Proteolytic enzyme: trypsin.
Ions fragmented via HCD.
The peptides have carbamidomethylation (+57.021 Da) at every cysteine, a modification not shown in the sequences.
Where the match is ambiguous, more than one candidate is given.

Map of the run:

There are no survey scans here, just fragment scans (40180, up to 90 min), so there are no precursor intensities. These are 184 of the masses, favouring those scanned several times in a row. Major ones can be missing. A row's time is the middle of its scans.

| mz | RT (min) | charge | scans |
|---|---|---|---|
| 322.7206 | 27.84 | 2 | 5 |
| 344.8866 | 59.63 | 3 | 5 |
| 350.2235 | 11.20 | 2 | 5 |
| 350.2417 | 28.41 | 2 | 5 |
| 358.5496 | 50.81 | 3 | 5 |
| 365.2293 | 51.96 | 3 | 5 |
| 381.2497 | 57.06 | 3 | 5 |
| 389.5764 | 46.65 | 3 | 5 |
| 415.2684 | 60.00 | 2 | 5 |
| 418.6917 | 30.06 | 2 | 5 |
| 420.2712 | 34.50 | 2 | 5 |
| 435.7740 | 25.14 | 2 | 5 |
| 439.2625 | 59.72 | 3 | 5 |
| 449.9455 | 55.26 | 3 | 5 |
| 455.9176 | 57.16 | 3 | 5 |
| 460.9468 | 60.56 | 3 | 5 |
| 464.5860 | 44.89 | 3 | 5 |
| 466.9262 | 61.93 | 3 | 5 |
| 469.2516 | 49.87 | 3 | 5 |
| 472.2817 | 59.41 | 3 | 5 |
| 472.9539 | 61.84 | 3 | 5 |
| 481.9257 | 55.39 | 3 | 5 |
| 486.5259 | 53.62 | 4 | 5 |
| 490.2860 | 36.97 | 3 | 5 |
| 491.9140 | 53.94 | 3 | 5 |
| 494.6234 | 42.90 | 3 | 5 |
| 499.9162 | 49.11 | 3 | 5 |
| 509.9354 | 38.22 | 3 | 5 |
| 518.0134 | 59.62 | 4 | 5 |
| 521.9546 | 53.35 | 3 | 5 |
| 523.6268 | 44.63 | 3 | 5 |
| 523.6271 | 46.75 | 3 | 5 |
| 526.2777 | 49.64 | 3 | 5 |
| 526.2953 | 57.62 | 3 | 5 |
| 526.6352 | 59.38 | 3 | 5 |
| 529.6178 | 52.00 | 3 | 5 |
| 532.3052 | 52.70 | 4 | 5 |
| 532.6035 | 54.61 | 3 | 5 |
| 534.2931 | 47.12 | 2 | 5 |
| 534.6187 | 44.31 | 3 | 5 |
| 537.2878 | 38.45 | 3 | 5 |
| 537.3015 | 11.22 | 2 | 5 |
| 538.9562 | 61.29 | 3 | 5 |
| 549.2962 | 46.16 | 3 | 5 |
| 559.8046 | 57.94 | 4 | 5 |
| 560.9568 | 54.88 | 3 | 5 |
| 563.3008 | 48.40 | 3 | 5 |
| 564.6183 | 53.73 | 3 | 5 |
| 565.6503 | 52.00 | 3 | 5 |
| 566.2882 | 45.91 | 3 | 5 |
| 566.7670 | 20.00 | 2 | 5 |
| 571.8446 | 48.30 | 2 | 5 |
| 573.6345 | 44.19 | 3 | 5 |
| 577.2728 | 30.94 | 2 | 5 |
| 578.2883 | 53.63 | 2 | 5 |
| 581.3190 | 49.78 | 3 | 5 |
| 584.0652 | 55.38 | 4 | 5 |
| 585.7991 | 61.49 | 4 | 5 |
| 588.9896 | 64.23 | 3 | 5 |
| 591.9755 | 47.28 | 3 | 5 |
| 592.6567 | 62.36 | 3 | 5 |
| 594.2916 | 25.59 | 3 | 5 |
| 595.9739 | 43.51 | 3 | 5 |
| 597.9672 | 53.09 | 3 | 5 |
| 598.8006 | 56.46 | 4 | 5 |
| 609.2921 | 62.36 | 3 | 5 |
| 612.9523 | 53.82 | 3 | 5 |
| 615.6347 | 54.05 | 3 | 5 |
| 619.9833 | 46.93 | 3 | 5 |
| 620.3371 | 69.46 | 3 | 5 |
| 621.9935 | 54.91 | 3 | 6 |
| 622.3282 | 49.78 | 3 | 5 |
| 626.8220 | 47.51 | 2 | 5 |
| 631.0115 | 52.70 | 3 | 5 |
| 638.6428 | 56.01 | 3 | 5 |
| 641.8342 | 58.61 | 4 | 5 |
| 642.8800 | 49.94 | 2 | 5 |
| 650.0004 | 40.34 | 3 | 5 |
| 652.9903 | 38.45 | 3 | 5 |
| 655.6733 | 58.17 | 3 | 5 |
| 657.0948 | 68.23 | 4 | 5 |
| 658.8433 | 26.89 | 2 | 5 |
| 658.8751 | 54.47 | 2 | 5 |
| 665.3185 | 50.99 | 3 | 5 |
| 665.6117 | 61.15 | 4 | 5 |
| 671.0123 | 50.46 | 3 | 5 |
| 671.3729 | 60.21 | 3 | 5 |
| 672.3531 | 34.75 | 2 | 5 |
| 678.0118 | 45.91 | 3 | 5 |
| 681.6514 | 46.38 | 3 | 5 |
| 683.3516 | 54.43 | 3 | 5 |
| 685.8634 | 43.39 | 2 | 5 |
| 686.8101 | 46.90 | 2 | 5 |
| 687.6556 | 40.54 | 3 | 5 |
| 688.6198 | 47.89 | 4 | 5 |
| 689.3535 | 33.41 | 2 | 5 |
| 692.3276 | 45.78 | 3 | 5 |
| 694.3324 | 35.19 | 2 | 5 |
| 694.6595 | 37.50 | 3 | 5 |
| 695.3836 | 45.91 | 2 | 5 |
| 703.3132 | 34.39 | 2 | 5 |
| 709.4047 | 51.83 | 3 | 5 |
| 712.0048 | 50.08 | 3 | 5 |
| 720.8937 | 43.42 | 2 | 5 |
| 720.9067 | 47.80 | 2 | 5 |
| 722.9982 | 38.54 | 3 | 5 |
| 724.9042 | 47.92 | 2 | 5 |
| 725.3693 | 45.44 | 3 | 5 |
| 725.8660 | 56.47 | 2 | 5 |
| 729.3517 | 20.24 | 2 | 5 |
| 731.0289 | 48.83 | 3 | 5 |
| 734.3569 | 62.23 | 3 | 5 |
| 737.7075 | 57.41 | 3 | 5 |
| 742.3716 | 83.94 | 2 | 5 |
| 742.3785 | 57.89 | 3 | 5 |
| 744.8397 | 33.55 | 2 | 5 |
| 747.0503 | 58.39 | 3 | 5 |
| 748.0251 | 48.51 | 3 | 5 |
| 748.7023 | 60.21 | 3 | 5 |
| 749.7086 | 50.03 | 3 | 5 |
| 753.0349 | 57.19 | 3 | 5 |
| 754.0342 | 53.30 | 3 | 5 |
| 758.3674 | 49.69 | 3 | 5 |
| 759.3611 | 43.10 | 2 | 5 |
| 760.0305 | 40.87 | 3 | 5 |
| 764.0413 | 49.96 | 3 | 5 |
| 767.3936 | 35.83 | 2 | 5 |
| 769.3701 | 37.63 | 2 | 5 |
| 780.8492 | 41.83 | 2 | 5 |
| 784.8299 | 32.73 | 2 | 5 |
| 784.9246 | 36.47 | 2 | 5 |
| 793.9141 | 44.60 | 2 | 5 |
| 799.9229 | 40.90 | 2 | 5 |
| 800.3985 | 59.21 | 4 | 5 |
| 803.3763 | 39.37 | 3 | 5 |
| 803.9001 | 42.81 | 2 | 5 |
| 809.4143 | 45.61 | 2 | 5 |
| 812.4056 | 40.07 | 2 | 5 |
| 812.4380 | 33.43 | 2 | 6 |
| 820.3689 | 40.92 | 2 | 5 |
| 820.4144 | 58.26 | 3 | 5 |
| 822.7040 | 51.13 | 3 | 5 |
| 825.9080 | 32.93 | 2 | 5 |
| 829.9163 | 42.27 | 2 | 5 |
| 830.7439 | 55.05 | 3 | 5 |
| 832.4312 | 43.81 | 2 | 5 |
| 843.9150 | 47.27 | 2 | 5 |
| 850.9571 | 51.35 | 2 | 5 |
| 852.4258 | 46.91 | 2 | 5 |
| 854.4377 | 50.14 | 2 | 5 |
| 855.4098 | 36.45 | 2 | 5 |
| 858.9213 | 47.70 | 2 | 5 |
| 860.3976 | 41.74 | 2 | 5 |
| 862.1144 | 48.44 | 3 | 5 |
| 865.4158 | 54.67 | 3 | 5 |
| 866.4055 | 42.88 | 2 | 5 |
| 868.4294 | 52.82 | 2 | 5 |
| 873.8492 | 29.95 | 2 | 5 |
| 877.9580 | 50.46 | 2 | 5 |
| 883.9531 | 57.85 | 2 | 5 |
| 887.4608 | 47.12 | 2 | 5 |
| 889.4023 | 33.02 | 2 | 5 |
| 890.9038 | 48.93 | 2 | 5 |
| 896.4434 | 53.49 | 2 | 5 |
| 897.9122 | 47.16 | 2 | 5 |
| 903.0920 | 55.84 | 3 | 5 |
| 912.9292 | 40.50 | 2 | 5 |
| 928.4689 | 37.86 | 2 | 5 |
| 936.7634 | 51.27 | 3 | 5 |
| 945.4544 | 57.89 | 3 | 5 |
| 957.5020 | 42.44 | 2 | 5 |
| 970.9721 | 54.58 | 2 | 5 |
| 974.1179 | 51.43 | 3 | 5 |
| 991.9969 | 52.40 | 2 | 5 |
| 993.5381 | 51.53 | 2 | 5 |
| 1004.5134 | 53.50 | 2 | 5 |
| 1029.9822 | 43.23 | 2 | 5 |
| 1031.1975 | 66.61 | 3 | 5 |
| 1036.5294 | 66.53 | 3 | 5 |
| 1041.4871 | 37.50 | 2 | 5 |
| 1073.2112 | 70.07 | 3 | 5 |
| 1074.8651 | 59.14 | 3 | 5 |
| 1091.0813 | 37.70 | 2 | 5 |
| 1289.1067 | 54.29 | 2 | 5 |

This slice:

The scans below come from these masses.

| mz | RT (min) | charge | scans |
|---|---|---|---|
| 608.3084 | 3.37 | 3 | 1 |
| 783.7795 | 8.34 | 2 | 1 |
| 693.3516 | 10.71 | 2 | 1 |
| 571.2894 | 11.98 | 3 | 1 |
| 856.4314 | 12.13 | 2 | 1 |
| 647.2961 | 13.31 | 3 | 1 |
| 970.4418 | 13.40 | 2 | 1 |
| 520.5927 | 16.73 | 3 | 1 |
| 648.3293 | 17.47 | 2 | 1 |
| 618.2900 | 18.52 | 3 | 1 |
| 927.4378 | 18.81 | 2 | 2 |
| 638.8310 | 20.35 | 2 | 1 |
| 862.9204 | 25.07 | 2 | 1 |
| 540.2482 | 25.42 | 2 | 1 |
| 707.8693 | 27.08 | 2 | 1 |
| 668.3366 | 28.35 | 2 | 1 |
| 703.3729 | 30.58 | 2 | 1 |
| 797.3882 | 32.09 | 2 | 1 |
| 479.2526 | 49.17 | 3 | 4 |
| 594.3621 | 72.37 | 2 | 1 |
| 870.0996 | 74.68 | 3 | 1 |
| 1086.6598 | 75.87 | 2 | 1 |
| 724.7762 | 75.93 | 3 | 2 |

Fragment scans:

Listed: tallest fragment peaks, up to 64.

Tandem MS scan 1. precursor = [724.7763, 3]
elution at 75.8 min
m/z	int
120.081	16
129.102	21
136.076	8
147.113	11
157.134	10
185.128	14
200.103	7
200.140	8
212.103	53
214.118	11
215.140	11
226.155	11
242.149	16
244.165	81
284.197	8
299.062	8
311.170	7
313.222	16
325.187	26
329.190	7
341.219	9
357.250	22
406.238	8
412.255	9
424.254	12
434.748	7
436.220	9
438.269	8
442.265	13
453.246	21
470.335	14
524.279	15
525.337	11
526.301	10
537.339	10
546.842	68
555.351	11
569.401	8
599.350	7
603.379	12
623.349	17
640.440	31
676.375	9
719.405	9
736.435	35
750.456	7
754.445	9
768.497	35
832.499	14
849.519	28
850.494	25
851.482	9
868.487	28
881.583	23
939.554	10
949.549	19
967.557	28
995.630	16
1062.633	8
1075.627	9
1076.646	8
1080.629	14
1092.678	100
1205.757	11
Putative IDs: {"LAGVTIAQGGVLPNIQAVLLPK": "99%"}
Peak identities: 1092.678 -> y(10), 244.165 -> y(2), 546.842 -> y(10)^2+, 212.103 -> internal PN, 736.435 -> b(8)-H2O, 768.497 -> y(7), 640.440 -> y(6), 868.487 -> b(10), 967.557 -> b(11), 325.187 -> internal LPN, 881.583 -> y(8), 357.250 -> y(3), 453.246 -> internal PNIQ, 129.102 -> y(1)-H2O, 949.549 -> b(11)-H2O, 623.349 -> internal PNIQAV, 995.630 -> y(9), 242.149 -> b(3), 313.222 -> a(4), 524.279 -> internal PNIQA, 470.335 -> y(4), 1080.629 -> b(12), 185.128 -> b(2), 442.265 -> b(5), 424.254 -> b(5)-H2O, 603.379 -> y(11)^2+, 215.140 -> internal TI, 226.155 -> y(2)-H2O, 147.113 -> y(1), 1205.757 -> y(11), 555.351 -> b(6), 214.118 -> internal GGV, 537.339 -> b(6)-H2O, 157.134 -> a(2), 341.219 -> b(4), 412.255 -> internal IQAV, 754.445 -> b(8), 1062.633 -> b(12)-H2O, 438.269 -> internal LPNI, 569.401 -> y(5), 284.197 -> internal AVL, 200.103 -> internal AQ

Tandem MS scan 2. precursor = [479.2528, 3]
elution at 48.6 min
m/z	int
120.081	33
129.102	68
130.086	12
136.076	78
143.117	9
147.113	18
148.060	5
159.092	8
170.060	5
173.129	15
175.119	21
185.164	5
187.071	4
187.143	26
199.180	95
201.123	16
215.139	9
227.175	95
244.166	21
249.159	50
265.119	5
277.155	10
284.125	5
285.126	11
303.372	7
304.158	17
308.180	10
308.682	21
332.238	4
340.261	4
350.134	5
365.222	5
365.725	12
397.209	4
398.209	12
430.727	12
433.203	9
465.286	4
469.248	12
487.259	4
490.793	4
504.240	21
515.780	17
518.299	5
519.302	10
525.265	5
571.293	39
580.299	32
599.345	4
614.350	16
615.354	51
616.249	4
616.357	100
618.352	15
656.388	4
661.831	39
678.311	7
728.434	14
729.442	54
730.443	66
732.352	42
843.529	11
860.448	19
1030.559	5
Putative IDs: {"LYEGLKDLAEER": "99%"}
Peak identities: 136.076 -> immonium Y, 249.159 -> a(2), 732.352 -> y(6), 571.293 -> y(10)-H2O^2+, 661.831 -> y(11)^2+, 580.299 -> y(10)^2+, 504.240 -> y(4), 175.119 -> y(1), 860.448 -> y(7), 304.158 -> y(2), 515.780 -> y(9)^2+, 430.727 -> y(7)^2+, 277.155 -> b(2), 433.203 -> y(3), 1030.559 -> y(9), 350.134 -> internal YEG

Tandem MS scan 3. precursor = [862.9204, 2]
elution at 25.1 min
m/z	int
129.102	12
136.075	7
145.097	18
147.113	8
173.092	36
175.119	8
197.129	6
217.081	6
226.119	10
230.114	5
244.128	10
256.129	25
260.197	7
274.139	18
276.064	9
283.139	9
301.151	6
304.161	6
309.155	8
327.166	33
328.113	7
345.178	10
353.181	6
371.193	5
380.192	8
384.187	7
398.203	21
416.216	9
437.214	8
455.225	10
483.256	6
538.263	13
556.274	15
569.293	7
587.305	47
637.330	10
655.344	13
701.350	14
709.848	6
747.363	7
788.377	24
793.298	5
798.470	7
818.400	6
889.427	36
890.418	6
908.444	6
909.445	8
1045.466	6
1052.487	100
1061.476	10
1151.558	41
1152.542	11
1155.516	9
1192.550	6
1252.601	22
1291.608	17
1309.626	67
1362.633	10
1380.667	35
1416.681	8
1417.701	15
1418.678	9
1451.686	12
Putative IDs: {"TATAAGTVYTSNPDDLK": "99%"}
Peak identities: 1052.487 -> y(9), 1309.626 -> y(12), 587.305 -> y(5), 1151.558 -> y(10), 173.092 -> b(2), 889.427 -> y(8), 1380.667 -> y(13), 327.166 -> b(4)-H2O, 256.129 -> b(3)-H2O, 788.377 -> y(7), 1252.601 -> y(11), 398.203 -> b(5)-H2O, 145.097 -> a(2), 274.139 -> b(3), 1291.608 -> y(12)-H2O, 556.274 -> b(7)-H2O, 701.350 -> y(6), 655.344 -> b(8)-H2O, 129.102 -> y(1)-H2O, 1451.686 -> y(14), 345.178 -> b(4), 455.225 -> b(6)-H2O, 226.119 -> internal ATA-H2O, 244.128 -> internal ATA, 416.216 -> b(5), 147.113 -> y(1), 569.293 -> y(5)-H2O, 328.113 -> internal PDD, 260.197 -> y(2), 136.075 -> immonium Y, 818.400 -> b(9)-H2O, 301.151 -> internal TAAG, 230.114 -> internal AGT

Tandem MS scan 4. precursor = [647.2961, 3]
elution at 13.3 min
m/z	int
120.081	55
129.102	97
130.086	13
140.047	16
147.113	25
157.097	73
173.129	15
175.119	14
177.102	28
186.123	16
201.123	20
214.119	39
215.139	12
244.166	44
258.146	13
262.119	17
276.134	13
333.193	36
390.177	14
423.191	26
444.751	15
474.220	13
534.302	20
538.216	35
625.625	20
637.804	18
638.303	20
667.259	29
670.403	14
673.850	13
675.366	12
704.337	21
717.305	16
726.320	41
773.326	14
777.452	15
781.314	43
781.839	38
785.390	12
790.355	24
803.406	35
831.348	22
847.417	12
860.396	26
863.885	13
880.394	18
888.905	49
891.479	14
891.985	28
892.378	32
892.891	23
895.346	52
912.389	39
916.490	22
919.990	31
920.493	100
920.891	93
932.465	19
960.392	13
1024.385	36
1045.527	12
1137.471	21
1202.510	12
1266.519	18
Putative IDs: {"VGGFQGKEIENNEDM(ox)EK": "99%"}
Peak identities: 129.102 -> a(2), 157.097 -> b(2), 120.081 -> immonium F, 895.346 -> y(7), 726.320 -> y(12)^2+, 912.389 -> y(16)-NH3^2+, 214.119 -> b(3), 781.839 -> y(13)-NH3^2+, 1024.385 -> y(8), 538.216 -> y(4), 803.406 -> b(8), 667.259 -> y(5), 423.191 -> y(3), 147.113 -> y(1), 790.355 -> y(13)^2+, 831.348 -> y(7)-CH4SO, 916.490 -> b(9), 1137.471 -> y(9), 1266.519 -> y(10), 262.119 -> internal GGF, 717.305 -> y(6)-CH4SO, 186.123 -> a(3), 390.177 -> internal GGFQ, 960.392 -> y(8)-CH4SO, 863.885 -> y(14)^2+, 130.086 -> y(1)-NH3, 276.134 -> internal FQ, 474.220 -> y(4)-CH4SO, 258.146 -> y(2)-H2O, 785.390 -> b(8)-H2O, 1202.510 -> y(10)-CH4SO, 1045.527 -> b(10)

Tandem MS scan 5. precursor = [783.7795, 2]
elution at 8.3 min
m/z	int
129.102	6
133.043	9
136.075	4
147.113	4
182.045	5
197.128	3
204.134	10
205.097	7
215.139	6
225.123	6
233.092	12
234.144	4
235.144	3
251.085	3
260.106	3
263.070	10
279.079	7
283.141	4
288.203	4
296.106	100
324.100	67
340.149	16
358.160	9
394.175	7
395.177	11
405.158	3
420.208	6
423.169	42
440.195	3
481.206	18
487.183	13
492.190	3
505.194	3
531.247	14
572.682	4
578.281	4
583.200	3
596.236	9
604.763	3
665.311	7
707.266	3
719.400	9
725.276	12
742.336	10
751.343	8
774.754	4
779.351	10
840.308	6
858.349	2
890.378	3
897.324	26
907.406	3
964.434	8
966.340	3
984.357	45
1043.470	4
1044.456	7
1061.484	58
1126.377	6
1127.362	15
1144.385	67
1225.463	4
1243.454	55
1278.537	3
Putative IDs: {"CYVCSGDEDSCSK": "99%"}
Peak identities: 296.106 -> a(2), 1144.385 -> y(10), 324.100 -> b(2), 1243.454 -> y(11), 984.357 -> y(9), 423.169 -> b(3), 897.324 -> y(8), 481.206 -> y(4), 1127.362 -> y(10)-NH3, 725.276 -> y(6), 395.177 -> a(3), 133.043 -> a(1), 596.236 -> y(5), 394.175 -> y(3), 840.308 -> y(7), 1126.377 -> y(10)-H2O, 129.102 -> y(1)-H2O, 234.144 -> y(2), 147.113 -> y(1), 136.075 -> immonium Y, 707.266 -> y(6)-H2O, 583.200 -> b(4), 966.340 -> y(9)-H2O, 260.106 -> internal VC, 405.158 -> b(3)-H2O

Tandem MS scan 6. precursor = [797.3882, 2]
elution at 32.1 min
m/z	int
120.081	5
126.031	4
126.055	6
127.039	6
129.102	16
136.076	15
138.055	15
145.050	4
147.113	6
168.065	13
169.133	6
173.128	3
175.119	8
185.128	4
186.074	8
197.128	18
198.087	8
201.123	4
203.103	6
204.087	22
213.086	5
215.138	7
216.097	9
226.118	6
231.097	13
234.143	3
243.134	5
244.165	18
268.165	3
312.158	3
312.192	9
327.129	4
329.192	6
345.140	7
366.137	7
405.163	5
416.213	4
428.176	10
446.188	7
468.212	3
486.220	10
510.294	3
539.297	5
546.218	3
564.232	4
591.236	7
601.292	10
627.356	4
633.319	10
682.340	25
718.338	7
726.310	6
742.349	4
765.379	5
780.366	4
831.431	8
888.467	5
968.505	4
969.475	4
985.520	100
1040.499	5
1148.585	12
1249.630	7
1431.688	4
Putative IDs: {"TENTYPNFQAVGPR": "99%"}
Peak identities: 985.520 -> y(9), 682.340 -> y(12)^2+, 136.076 -> immonium Y, 231.097 -> b(2), 1148.585 -> y(10), 428.176 -> b(4)-H2O, 216.097 -> internal NT, 175.119 -> y(1), 198.087 -> internal NT-H2O, 345.140 -> b(3), 446.188 -> b(4), 1249.630 -> y(11), 591.236 -> b(5)-H2O, 329.192 -> y(3), 203.103 -> a(2), 120.081 -> immonium F, 213.086 -> b(2)-H2O, 888.467 -> y(8), 327.129 -> b(3)-H2O, 627.356 -> y(6)

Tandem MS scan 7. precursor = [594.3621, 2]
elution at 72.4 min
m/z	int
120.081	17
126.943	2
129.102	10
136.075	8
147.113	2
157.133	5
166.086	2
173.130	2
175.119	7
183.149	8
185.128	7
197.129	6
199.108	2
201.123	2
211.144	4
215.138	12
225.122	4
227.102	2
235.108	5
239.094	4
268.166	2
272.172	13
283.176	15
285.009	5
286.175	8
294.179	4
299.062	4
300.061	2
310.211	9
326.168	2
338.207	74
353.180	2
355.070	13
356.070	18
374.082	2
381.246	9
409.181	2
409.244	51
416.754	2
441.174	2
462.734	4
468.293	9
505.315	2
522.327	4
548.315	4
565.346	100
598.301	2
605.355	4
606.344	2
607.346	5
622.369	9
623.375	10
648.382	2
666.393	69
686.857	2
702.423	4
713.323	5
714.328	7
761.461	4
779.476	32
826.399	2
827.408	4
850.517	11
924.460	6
Putative IDs: {"(pyro)-QILALTPPVPR": "75%", "(pyro)-QLLALTPPVPR": "25%"}
Peak identities for the first candidate: 565.346 -> y(5), 338.207 -> b(3), 666.393 -> y(6), 409.244 -> b(4), 779.476 -> y(7), 283.176 -> y(5)^2+, 272.172 -> y(2), 215.138 -> internal LT, 850.517 -> y(8), 623.375 -> b(6), 468.293 -> y(4), 381.246 -> a(4), 310.211 -> a(3), 286.175 -> internal ALT, 185.128 -> internal LA, 175.119 -> y(1), 197.129 -> a(2), 157.133 -> internal LA-CO, 702.423 -> b(7)-H2O, 761.461 -> y(7)-H2O, 548.315 -> y(5)-NH3, 522.327 -> b(5), 294.179 -> internal PPV, 225.122 -> b(2), 199.108 -> internal TP, 268.166 -> internal ALT-H2O, 416.754 -> y(8)-H2O^2+, 606.344 -> b(6)-NH3, 648.382 -> y(6)-H2O

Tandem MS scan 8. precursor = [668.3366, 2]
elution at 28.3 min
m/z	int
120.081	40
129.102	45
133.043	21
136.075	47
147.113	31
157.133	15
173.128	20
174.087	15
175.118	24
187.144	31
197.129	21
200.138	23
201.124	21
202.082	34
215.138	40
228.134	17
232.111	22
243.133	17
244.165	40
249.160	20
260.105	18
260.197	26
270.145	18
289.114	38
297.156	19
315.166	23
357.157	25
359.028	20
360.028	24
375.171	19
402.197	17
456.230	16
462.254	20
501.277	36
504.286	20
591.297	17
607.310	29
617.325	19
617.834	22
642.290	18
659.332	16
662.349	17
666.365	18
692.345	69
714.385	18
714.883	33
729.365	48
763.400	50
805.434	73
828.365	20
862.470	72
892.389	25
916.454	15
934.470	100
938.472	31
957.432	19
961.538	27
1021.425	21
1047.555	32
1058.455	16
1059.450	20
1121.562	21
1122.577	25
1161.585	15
Putative IDs: {"SSNLEITESDLK": "99%"}
Peak identities: 934.470 -> y(8), 805.434 -> y(7), 692.345 -> y(6), 129.102 -> y(1)-H2O, 289.114 -> b(3), 1047.555 -> y(9), 147.113 -> y(1), 260.197 -> y(2), 315.166 -> internal SNL, 1059.450 -> b(10)-NH3, 462.254 -> y(4), 297.156 -> internal SNL-H2O, 591.297 -> y(5), 402.197 -> b(4), 659.332 -> parent-H2O^2+, 1058.455 -> b(10)-H2O, 916.454 -> y(8)-H2O

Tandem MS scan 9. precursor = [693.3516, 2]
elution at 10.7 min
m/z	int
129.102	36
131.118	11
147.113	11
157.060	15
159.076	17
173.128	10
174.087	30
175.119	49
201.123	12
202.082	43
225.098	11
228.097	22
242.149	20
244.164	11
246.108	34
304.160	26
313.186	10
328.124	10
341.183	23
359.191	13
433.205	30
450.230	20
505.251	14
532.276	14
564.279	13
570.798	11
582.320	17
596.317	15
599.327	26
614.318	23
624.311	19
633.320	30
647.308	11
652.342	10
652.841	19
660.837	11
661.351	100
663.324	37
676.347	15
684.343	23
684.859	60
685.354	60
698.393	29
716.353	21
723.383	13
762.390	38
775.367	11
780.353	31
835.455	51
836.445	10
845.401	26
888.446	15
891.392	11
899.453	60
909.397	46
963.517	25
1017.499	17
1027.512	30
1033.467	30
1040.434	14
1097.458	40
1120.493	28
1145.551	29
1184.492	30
Putative IDs: {"SASLQHVNNM(ox)LR": "99%"}
Peak identities: 661.351 -> parent-CH4SO^2+, 899.453 -> y(7), 835.455 -> y(7)-CH4SO, 175.119 -> y(1), 762.390 -> y(6), 663.324 -> y(5), 246.108 -> b(3), 1027.512 -> y(8), 698.393 -> y(6)-CH4SO, 599.327 -> y(5)-CH4SO, 963.517 -> y(8)-CH4SO, 341.183 -> b(4)-H2O, 684.343 -> parent-H2O^2+, 614.318 -> y(10)^2+, 228.097 -> b(3)-H2O, 450.230 -> y(7)^2+, 624.311 -> b(6), 159.076 -> b(2), 582.320 -> y(10)-CH4SO^2+, 596.317 -> a(6), 359.191 -> b(4), 723.383 -> b(7), 570.798 -> y(9)^2+
Likely interfering peptide: NSSGM(ox)EMTVEER, 2+, precursor 693.29. Ions: 202.082 -> b(2), 304.160 -> y(2), 433.205 -> y(3), 532.276 -> y(4), 633.320 -> y(5), 1040.434 -> y(8), 1097.458 -> y(9), 1184.492 -> y(10)

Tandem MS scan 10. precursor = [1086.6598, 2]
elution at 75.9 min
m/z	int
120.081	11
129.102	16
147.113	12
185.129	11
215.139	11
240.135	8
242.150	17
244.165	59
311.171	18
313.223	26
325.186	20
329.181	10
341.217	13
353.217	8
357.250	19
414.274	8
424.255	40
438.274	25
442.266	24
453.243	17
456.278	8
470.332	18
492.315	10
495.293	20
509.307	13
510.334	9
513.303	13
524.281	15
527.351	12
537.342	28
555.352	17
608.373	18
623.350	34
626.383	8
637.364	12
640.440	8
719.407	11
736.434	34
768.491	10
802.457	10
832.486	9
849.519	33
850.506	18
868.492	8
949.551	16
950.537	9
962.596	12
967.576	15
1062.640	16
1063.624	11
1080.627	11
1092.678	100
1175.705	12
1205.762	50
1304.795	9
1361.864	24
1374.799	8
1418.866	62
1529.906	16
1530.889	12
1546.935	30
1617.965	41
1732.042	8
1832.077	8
The same neutral mass as scan 1, at another charge and at about the same time. The peaks in common include that scan's y(1), y(2), y(3), y(4), y(6), y(7), y(10) and y(11).
Putative IDs: {"LAGVTIAQGGVLPNIQAVLLPK": "99%"}
Peak identities: 1092.678 -> y(10), 1418.866 -> y(14), 244.165 -> y(2), 1205.762 -> y(11), 1617.965 -> y(16), 424.255 -> b(5)-H2O, 736.434 -> b(8)-H2O, 623.350 -> internal PNIQAV, 1546.935 -> y(15), 537.342 -> b(6)-H2O, 313.223 -> a(4), 438.274 -> internal LPNI, 1361.864 -> y(13), 442.266 -> b(5), 325.186 -> internal LPN, 357.250 -> y(3), 608.373 -> b(7)-H2O, 470.332 -> y(4), 555.352 -> b(6), 242.150 -> b(3), 453.243 -> internal PNIQ, 1062.640 -> b(12)-H2O, 129.102 -> y(1)-H2O, 949.551 -> b(11)-H2O, 1529.906 -> y(15)-NH3, 524.281 -> internal PNIQA, 341.217 -> b(4), 527.351 -> a(6), 147.113 -> y(1), 215.139 -> internal TI, 1080.627 -> b(12), 185.129 -> b(2), 1063.624 -> b(12)-NH3, 768.491 -> y(7), 329.181 -> internal AGVT, 950.537 -> b(11)-NH3, 626.383 -> b(7), 640.440 -> y(6), 1832.077 -> y(18), 868.492 -> b(10), 414.274 -> a(5)

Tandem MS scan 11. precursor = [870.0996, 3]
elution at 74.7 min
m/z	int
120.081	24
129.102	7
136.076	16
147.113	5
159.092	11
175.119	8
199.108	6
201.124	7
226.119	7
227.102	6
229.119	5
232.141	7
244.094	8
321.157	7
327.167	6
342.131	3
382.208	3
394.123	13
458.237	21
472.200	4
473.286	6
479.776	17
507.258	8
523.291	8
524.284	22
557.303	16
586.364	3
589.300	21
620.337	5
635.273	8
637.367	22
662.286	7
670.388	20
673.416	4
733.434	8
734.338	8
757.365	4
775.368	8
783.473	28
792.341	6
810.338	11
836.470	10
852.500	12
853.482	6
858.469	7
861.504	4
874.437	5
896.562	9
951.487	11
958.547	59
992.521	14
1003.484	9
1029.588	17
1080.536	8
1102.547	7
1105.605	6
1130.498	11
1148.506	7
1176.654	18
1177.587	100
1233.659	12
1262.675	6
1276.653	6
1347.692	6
Putative IDs: {"WIDM(ox)TFPGPSLAVPEDYAQLVSR": "90%"}
Peak identities: 1177.587 -> y(10), 120.081 -> immonium F, 589.300 -> y(10)^2+, 136.076 -> immonium Y, 951.487 -> y(8), 159.092 -> immonium W, 1130.498 -> b(10)-H2O, 810.338 -> b(6), 836.470 -> y(7), 523.291 -> internal PGPSLA, 1080.536 -> y(9), 175.119 -> y(1), 1148.506 -> b(10), 1276.653 -> y(11), 792.341 -> b(6)-H2O, 1347.692 -> y(12), 342.131 -> internal PED

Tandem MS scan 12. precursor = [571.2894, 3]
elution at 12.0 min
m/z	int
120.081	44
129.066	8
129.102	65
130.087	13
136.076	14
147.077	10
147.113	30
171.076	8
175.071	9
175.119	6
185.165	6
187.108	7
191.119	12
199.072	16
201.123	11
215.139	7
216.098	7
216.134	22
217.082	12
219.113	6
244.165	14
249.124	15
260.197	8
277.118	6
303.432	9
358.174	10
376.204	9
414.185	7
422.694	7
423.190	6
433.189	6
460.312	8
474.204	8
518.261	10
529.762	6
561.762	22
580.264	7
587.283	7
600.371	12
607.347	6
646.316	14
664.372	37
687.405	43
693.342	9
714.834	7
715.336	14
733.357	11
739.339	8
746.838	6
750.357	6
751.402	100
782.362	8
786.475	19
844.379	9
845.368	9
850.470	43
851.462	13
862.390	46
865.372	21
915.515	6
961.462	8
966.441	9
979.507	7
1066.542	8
Putative IDs: {"SKSSQQSEVSGM(ox)SLIK": "98%"}
Peak identities: 751.402 -> y(7), 129.102 -> y(1)-H2O, 862.390 -> b(8), 850.470 -> y(8), 687.405 -> y(7)-CH4SO, 664.372 -> y(6), 147.113 -> y(1), 216.134 -> b(2), 786.475 -> y(8)-CH4SO, 199.072 -> internal SE-H2O, 715.336 -> b(7)-H2O, 646.316 -> b(6), 130.087 -> y(1)-NH3, 600.371 -> y(6)-CH4SO, 217.082 -> internal SE, 201.123 -> internal SL, 147.077 -> internal SS-CO, 358.174 -> b(7)-H2O^2+, 518.261 -> b(5), 175.071 -> internal SS, 376.204 -> y(7)^2+, 845.368 -> b(8)-NH3, 844.379 -> b(8)-H2O, 260.197 -> y(2), 1066.542 -> y(10), 460.312 -> y(4), 961.462 -> b(9), 422.694 -> b(8)-H2O^2+, 187.108 -> internal VS, 979.507 -> y(9), 216.098 -> internal SQ, 915.515 -> y(9)-CH4SO, 423.190 -> b(8)-NH3^2+, 607.347 -> y(5)

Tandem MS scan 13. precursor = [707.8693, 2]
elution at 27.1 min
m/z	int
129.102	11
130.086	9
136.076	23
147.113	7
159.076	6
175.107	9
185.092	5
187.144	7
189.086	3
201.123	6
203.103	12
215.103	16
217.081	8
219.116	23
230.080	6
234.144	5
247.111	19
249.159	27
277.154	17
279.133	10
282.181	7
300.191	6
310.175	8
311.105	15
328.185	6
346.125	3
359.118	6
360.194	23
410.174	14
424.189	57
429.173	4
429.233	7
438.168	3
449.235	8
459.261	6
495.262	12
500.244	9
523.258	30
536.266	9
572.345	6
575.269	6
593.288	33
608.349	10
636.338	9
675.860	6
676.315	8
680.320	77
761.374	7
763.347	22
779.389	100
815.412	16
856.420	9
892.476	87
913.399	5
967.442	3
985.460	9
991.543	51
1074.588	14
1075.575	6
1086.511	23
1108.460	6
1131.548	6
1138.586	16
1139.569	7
Putative IDs: {"LYM(ox)VIVSGSGGTSK": "99%"}
Peak identities: 779.389 -> y(9), 892.476 -> y(10), 680.320 -> y(8), 424.189 -> b(3), 991.543 -> y(11), 593.288 -> y(7), 523.258 -> b(4), 249.159 -> a(2), 360.194 -> b(3)-CH4SO, 136.076 -> immonium Y, 219.116 -> internal M(ox)V-CO, 247.111 -> internal M(ox)V, 277.154 -> b(2), 1138.586 -> y(12), 311.105 -> internal YM(ox), 410.174 -> internal YM(ox)V, 495.262 -> a(4), 129.102 -> y(1)-H2O, 608.349 -> a(5), 536.266 -> y(6), 130.086 -> y(1)-NH3, 636.338 -> b(5), 449.235 -> y(5), 282.181 -> internal IVS-H2O, 761.374 -> y(9)-H2O, 147.113 -> y(1), 159.076 -> internal GT, 300.191 -> internal IVS, 572.345 -> b(5)-CH4SO, 459.261 -> b(4)-CH4SO, 234.144 -> y(2), 189.086 -> internal TS

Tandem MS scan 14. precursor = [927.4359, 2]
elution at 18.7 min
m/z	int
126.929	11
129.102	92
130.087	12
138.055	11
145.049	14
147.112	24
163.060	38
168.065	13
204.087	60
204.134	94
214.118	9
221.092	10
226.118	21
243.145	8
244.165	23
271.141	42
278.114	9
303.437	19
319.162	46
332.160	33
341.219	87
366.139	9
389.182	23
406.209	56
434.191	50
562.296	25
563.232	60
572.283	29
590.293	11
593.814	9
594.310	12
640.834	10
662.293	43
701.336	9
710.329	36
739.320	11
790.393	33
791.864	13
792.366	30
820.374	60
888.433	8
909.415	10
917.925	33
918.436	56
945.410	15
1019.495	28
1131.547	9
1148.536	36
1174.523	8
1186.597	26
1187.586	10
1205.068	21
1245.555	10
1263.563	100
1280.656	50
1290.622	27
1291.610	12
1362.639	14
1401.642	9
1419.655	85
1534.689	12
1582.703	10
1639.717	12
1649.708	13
Putative IDs: {"GGVGYGVDETQKVEDDGK via the M+1 peak": "99%"}
Peak identities: 1263.563 -> y(11), 204.134 -> y(2), 129.102 -> y(1)-H2O, 1419.655 -> b(14), 563.232 -> y(5), 820.374 -> y(15)^2+, 918.436 -> y(8), 434.191 -> y(4), 319.162 -> y(3), 662.293 -> y(6), 271.141 -> b(4), 1148.536 -> y(10), 710.329 -> b(14)^2+, 917.925 -> parent-H2O^2+, 790.393 -> y(7), 792.366 -> y(14)^2+ 13C, 572.283 -> b(7)-H2O, 1019.495 -> y(9), 1290.622 -> b(13), 562.296 -> a(7), 147.112 -> y(1), 1362.639 -> y(12), 1649.708 -> b(16), 791.864 -> y(14)^2+, 1639.717 -> y(15), 130.087 -> y(1)-NH3, 1534.689 -> b(15), 590.293 -> b(7), 221.092 -> internal GY, 1245.555 -> y(11)-H2O, 1582.703 -> y(14), 214.118 -> b(3), 278.114 -> internal GYG, 1401.642 -> b(14)-H2O, 701.336 -> b(14)-H2O^2+, 1174.523 -> b(12)-NH3, 243.145 -> a(4)

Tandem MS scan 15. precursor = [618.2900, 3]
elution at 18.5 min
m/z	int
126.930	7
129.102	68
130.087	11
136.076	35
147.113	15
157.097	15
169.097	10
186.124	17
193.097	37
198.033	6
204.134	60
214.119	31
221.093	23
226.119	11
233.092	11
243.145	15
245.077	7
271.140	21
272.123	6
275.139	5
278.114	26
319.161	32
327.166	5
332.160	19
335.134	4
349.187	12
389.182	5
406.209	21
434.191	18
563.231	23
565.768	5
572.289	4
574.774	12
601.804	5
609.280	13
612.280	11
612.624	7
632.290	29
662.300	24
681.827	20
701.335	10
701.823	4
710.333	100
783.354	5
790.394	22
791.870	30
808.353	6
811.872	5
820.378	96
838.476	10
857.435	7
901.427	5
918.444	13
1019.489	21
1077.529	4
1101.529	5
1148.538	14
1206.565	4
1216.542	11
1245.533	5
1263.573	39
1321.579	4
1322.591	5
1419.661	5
Putative IDs: {"GGVGYGVDETQKVEDDGK": "99%"}
Peak identities: 710.333 -> b(14)^2+, 820.378 -> y(15)^2+, 129.102 -> y(1)-H2O, 204.134 -> y(2), 1263.573 -> y(11), 193.097 -> internal GY-CO, 136.076 -> immonium Y, 319.161 -> y(3), 214.119 -> b(3), 791.870 -> y(14)^2+, 632.290 -> y(11)^2+, 278.114 -> internal GYG, 662.300 -> y(6), 221.093 -> internal GY, 563.231 -> y(5), 790.394 -> y(7), 1019.489 -> y(9), 271.140 -> b(4), 681.827 -> y(12)^2+, 434.191 -> y(4), 186.124 -> a(3), 147.113 -> y(1), 157.097 -> internal GV, 243.145 -> a(4), 1148.538 -> y(10), 918.444 -> y(8), 574.774 -> y(10)^2+, 612.280 -> parent-H2O^3+, 130.087 -> y(1)-NH3, 701.335 -> b(14)-H2O^2+, 245.077 -> internal DE, 612.624 -> parent-NH3^3+, 272.123 -> internal GVD, 901.427 -> y(8)-NH3, 811.872 -> y(15)-NH3^2+, 783.354 -> y(14)-NH3^2+, 1419.661 -> b(14), 565.768 -> y(10)-H2O^2+, 572.289 -> b(7)-H2O, 701.823 -> b(14)-NH3^2+

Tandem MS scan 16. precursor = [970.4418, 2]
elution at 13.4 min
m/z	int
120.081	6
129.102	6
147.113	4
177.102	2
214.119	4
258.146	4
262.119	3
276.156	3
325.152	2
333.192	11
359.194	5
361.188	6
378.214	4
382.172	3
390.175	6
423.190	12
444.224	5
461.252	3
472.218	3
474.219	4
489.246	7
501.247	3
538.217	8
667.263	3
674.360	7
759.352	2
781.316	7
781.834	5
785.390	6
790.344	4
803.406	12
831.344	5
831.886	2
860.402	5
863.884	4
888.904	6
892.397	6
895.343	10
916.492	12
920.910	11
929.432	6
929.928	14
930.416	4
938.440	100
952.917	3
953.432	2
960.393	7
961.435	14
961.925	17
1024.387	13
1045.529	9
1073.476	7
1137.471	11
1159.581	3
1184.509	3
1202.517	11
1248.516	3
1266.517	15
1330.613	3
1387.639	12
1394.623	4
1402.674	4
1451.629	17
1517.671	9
The same neutral mass as scan 4, at another charge and at about the same time. Shared peaks include that scan's y(4), y(5), y(7), y(8), y(9), y(10), y(13)^2+ and y(14)^2+.
Putative IDs: {"VGGFQGKEIENNEDM(ox)EK": "99%"}
Peak identities: 938.440 -> parent-CH4SO^2+, 1451.629 -> y(12), 961.925 -> parent-NH3^2+, 1266.517 -> y(10), 961.435 -> parent-H2O^2+, 1024.387 -> y(8), 423.190 -> y(3), 916.492 -> b(9), 1387.639 -> y(12)-CH4SO, 803.406 -> b(8), 333.192 -> a(4), 1137.471 -> y(9), 920.910 -> y(16)^2+, 1202.517 -> y(10)-CH4SO, 895.343 -> y(7), 1517.671 -> b(14), 1045.529 -> b(10), 538.217 -> y(4), 674.360 -> b(7), 1073.476 -> y(9)-CH4SO, 781.316 -> y(6), 960.393 -> y(8)-CH4SO, 489.246 -> b(5), 892.397 -> y(15)^2+, 390.175 -> internal GGFQ, 129.102 -> a(2), 888.904 -> y(16)-CH4SO^2+, 120.081 -> immonium F, 361.188 -> b(4), 785.390 -> b(8)-H2O, 359.194 -> y(3)-CH4SO, 781.834 -> y(13)-NH3^2+, 831.344 -> y(7)-CH4SO, 147.113 -> y(1), 1394.623 -> y(11), 214.119 -> b(3), 863.884 -> y(14)^2+, 1402.674 -> b(13), 474.219 -> y(4)-CH4SO, 790.344 -> y(13)^2+, 258.146 -> y(2)-H2O, 276.156 -> y(2), 1248.516 -> y(10)-H2O, 1159.581 -> b(11), 1330.613 -> y(11)-CH4SO, 667.263 -> y(5), 262.119 -> internal GGF, 461.252 -> a(5), 472.218 -> b(5)-NH3, 831.886 -> y(14)-CH4SO^2+, 759.352 -> b(14)^2+

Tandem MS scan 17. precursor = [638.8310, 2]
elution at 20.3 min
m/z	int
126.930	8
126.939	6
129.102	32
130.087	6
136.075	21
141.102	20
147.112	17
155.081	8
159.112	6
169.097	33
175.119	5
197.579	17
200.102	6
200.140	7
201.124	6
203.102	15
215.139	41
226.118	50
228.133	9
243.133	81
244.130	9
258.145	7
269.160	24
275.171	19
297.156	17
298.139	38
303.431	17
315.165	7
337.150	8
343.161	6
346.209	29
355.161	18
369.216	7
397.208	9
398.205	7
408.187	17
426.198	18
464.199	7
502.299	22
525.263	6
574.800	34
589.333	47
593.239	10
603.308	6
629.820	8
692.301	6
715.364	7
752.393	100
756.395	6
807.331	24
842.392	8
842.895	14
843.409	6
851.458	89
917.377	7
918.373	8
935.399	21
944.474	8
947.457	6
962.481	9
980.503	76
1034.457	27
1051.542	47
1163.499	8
Putative IDs: {"AGPAEVYSGVAQK": "99%"}
Peak identities: 752.393 -> y(7), 851.458 -> y(8), 980.503 -> y(9), 226.118 -> b(3), 1051.542 -> y(10), 589.333 -> y(6), 298.139 -> internal PAE, 574.800 -> y(11)^2+, 169.097 -> internal PA, 129.102 -> y(1)-H2O, 346.209 -> y(3), 269.160 -> a(4), 502.299 -> y(5), 136.075 -> immonium Y, 141.102 -> internal PA-CO, 275.171 -> y(2), 355.161 -> internal GPAE, 426.198 -> b(5), 297.156 -> b(4), 147.112 -> y(1), 408.187 -> b(5)-H2O, 228.133 -> internal GVA, 397.208 -> internal PAEV, 244.130 -> internal SGV, 629.820 -> parent-H2O^2+, 155.081 -> internal GP, 258.145 -> y(2)-NH3, 315.165 -> internal SGVA, 398.205 -> a(5), 130.087 -> y(1)-NH3, 603.308 -> y(12)^2+, 525.263 -> b(6), 200.102 -> internal AQ

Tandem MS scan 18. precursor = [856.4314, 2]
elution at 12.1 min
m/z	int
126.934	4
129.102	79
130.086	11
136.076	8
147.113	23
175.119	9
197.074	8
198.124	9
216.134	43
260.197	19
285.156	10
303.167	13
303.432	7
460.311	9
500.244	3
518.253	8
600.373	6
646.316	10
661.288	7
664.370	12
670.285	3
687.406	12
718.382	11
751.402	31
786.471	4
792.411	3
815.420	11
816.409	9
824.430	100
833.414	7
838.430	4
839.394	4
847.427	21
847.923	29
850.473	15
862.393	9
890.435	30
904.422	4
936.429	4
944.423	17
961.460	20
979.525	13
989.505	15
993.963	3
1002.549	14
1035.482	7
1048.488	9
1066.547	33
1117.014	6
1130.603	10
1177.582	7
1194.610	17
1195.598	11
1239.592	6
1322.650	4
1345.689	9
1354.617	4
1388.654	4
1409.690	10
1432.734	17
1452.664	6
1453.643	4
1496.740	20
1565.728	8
Same neutral mass as scan 12, at another charge and at about the same time. Shared peaks include scan 12's y(1), y(2), y(4), y(6), y(7), y(8), y(9) and y(10).
Putative IDs: {"SKSSQQSEVSGM(ox)SLIK": "99%"}
Peak identities: 824.430 -> parent-CH4SO^2+, 129.102 -> y(1)-H2O, 216.134 -> b(2), 1066.547 -> y(10), 751.402 -> y(7), 847.923 -> parent-NH3^2+, 147.113 -> y(1), 847.427 -> parent-H2O^2+, 961.460 -> b(9), 1496.740 -> y(14), 260.197 -> y(2), 944.423 -> b(9)-NH3, 1432.734 -> y(14)-CH4SO, 1194.610 -> y(11), 850.473 -> y(8), 1002.549 -> y(10)-CH4SO, 979.525 -> y(9), 303.167 -> b(3), 664.370 -> y(6), 687.406 -> y(7)-CH4SO, 130.086 -> y(1)-NH3, 646.316 -> b(6), 1130.603 -> y(11)-CH4SO, 1409.690 -> y(13), 285.156 -> b(3)-H2O, 198.124 -> b(2)-H2O, 460.311 -> y(4), 1345.689 -> y(13)-CH4SO, 862.393 -> b(8), 1048.488 -> b(10), 518.253 -> b(5), 1565.728 -> b(15), 661.288 -> b(13)-H2O^2+, 1177.582 -> y(11)-NH3, 600.373 -> y(6)-CH4SO, 1452.664 -> b(14), 1322.650 -> y(12), 786.471 -> y(8)-CH4SO, 670.285 -> b(13)^2+, 500.244 -> b(5)-H2O

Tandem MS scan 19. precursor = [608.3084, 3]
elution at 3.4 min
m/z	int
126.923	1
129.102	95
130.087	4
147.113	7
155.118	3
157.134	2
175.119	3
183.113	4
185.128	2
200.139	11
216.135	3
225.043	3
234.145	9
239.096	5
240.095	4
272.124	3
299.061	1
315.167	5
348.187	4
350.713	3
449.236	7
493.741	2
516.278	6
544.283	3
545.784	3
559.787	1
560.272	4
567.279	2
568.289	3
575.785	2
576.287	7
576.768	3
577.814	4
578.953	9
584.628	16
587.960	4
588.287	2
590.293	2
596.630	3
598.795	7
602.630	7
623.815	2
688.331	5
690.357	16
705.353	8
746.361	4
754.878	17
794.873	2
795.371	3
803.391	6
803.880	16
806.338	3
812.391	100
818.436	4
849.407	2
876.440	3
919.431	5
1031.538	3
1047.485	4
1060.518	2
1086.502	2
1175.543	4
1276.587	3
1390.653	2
Putative IDs: {"AKDEYRNQLQQTNSK": "99%"}
Peak identities: 812.391 -> y(13)^2+, 129.102 -> y(1)-H2O, 754.878 -> y(12)^2+, 584.628 -> y(14)^3+, 803.880 -> y(13)-NH3^2+, 690.357 -> y(11)^2+, 200.139 -> b(2), 234.145 -> y(2), 705.353 -> y(6), 147.113 -> y(1), 602.630 -> parent-NH3^3+, 449.236 -> y(4), 803.391 -> y(13)-H2O^2+, 315.167 -> b(3), 688.331 -> y(6)-NH3, 183.113 -> b(2)-NH3, 818.436 -> y(7), 130.087 -> y(1)-NH3, 348.187 -> y(3), 560.272 -> y(5)-NH3, 216.135 -> y(2)-H2O, 876.440 -> y(14)^2+, 623.815 -> b(10)^2+, 559.787 -> b(9)^2+

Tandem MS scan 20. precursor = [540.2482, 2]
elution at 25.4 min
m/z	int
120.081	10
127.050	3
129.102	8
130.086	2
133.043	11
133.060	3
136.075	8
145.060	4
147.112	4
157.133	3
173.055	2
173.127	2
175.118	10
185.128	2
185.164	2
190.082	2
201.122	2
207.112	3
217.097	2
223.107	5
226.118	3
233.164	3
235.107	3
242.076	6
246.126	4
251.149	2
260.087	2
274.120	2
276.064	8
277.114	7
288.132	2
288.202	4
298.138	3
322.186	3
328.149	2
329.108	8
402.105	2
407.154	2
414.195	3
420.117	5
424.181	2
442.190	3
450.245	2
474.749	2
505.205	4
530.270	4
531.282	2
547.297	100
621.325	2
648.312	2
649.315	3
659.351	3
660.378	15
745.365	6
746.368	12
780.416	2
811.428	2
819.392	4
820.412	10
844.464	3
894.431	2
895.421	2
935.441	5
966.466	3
Putative IDs: {"GSDCIPQFR": "99%"}
Peak identities: 547.297 -> y(4), 660.378 -> y(5), 133.043 -> immonium C(cam), 120.081 -> immonium F, 820.412 -> y(6), 175.118 -> y(1), 276.064 -> internal DC, 242.076 -> b(3)-H2O, 935.441 -> y(7), 420.117 -> b(4), 246.126 -> internal CI-CO, 530.270 -> y(4)-NH3, 145.060 -> b(2), 127.050 -> b(2)-H2O, 322.186 -> y(2), 226.118 -> internal PQ, 450.245 -> y(3), 402.105 -> b(4)-H2O, 260.087 -> b(3), 274.120 -> internal CI

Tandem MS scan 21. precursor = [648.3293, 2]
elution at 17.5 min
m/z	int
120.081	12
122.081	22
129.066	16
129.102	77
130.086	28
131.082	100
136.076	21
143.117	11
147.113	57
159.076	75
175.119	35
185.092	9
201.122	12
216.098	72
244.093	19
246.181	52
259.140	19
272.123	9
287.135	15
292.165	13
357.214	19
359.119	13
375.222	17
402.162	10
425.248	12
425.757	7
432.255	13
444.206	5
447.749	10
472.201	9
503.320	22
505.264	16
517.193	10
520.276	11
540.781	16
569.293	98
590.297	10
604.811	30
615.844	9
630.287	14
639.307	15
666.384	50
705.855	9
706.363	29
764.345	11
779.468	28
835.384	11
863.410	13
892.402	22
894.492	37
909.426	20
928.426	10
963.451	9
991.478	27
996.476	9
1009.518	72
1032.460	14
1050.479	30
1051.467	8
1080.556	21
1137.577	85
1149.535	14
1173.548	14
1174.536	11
Putative IDs: {"SAGADDIYKEVK": "99%"}
Peak identities: 131.082 -> a(2), 569.293 -> y(10)^2+, 1137.577 -> y(10), 129.102 -> y(1)-H2O, 159.076 -> b(2), 216.098 -> b(3), 1009.518 -> y(8), 147.113 -> y(1), 246.181 -> y(2), 666.384 -> y(5), 894.492 -> y(7), 1050.479 -> b(10), 604.811 -> y(11)^2+, 130.086 -> y(1)-NH3, 779.468 -> y(6), 503.320 -> y(4), 1080.556 -> y(9), 136.076 -> immonium Y, 357.214 -> y(3)-H2O, 244.093 -> internal GAD, 259.140 -> a(4), 375.222 -> y(3), 540.781 -> y(9)^2+, 129.066 -> internal AG, 505.264 -> y(8)^2+, 287.135 -> b(4), 1032.460 -> b(10)-H2O, 1149.535 -> b(11), 359.119 -> internal GADD, 292.165 -> internal YK, 520.276 -> internal DIYK, 447.749 -> y(7)^2+, 517.193 -> b(6), 402.162 -> b(5)

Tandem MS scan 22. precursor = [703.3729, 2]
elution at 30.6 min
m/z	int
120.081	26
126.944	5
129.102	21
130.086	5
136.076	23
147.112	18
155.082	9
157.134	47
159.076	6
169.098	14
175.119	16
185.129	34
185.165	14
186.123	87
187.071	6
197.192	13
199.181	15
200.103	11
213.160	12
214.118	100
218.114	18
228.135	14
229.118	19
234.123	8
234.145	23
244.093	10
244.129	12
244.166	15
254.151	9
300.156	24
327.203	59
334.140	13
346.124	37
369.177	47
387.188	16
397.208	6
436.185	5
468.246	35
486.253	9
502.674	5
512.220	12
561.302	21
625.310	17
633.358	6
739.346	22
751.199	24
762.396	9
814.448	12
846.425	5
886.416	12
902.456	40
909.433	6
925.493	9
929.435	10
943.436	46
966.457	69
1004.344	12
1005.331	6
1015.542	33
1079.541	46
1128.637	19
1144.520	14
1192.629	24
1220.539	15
Putative IDs: {"NVILGM(ox)ETANLSK": "99%"}
Peak identities: 214.118 -> b(2), 186.123 -> a(2), 966.457 -> y(9), 327.203 -> b(3), 1079.541 -> y(10), 902.456 -> y(9)-CH4SO, 1015.542 -> y(10)-CH4SO, 1192.629 -> y(11), 234.145 -> y(2), 129.102 -> y(1)-H2O, 147.112 -> y(1), 762.396 -> y(7), 909.433 -> y(8), 633.358 -> y(6), 130.086 -> y(1)-NH3

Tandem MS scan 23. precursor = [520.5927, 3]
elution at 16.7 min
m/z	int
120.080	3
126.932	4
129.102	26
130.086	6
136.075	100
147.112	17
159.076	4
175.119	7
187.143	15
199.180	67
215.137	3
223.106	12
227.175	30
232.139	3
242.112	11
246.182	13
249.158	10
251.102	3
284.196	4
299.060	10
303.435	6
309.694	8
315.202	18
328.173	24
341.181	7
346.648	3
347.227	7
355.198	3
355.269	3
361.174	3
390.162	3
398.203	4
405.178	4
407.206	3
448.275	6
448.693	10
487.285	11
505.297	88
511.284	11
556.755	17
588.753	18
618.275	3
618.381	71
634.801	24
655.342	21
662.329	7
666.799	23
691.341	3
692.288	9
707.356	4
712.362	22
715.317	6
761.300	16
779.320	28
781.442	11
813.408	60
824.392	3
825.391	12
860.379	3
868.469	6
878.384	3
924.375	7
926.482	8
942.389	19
Putative IDs: {"M(ox)KETADSYLGTTVK": "99%"}
Peak identities: 136.075 -> immonium Y, 505.297 -> y(5), 618.381 -> y(6), 779.320 -> b(7), 129.102 -> y(1)-H2O, 942.389 -> b(8), 147.112 -> y(1), 556.755 -> b(10)^2+, 761.300 -> b(7)-H2O, 246.182 -> y(2), 223.106 -> internal SY-CO, 781.442 -> y(7), 487.285 -> y(5)-H2O, 692.288 -> b(6), 309.694 -> y(6)^2+, 924.375 -> b(8)-H2O, 341.181 -> b(3)-CH4SO, 347.227 -> y(3), 868.469 -> y(8), 130.086 -> y(1)-NH3, 448.275 -> y(4), 715.317 -> b(7)-CH4SO, 159.076 -> internal GT, 405.178 -> b(3), 390.162 -> b(7)^2+, 346.648 -> b(6)^2+, 878.384 -> b(8)-CH4SO, 251.102 -> internal SY

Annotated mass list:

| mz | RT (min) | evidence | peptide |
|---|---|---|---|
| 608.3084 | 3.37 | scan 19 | AKDEYRNQLQQTNSK |
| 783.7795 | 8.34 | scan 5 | CYVCSGDEDSCSK |
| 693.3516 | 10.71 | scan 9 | SASLQHVNNM(ox)LR |
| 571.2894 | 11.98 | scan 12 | SKSSQQSEVSGM(ox)SLIK |
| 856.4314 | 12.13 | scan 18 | SKSSQQSEVSGM(ox)SLIK |
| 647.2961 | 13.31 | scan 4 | VGGFQGKEIENNEDM(ox)EK |
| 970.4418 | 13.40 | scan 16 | VGGFQGKEIENNEDM(ox)EK |
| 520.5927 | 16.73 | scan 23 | M(ox)KETADSYLGTTVK |
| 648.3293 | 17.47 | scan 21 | SAGADDIYKEVK |
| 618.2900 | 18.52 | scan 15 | GGVGYGVDETQKVEDDGK |
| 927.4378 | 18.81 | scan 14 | GGVGYGVDETQKVEDDGK via the M+1 peak |
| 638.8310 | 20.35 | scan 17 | AGPAEVYSGVAQK |
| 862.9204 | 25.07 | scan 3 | TATAAGTVYTSNPDDLK |
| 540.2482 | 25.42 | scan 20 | GSDCIPQFR |
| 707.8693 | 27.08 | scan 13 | LYM(ox)VIVSGSGGTSK |
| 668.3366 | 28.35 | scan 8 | SSNLEITESDLK |
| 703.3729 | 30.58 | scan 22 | NVILGM(ox)ETANLSK |
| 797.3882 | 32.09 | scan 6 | TENTYPNFQAVGPR |
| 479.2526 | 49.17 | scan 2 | LYEGLKDLAEER |
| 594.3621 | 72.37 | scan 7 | (pyro)-QILALTPPVPR (I or L uncertain) |
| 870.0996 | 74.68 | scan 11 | WIDM(ox)TFPGPSLAVPEDYAQLVSR |
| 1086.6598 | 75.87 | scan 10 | LAGVTIAQGGVLPNIQAVLLPK |
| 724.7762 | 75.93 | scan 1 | LAGVTIAQGGVLPNIQAVLLPK |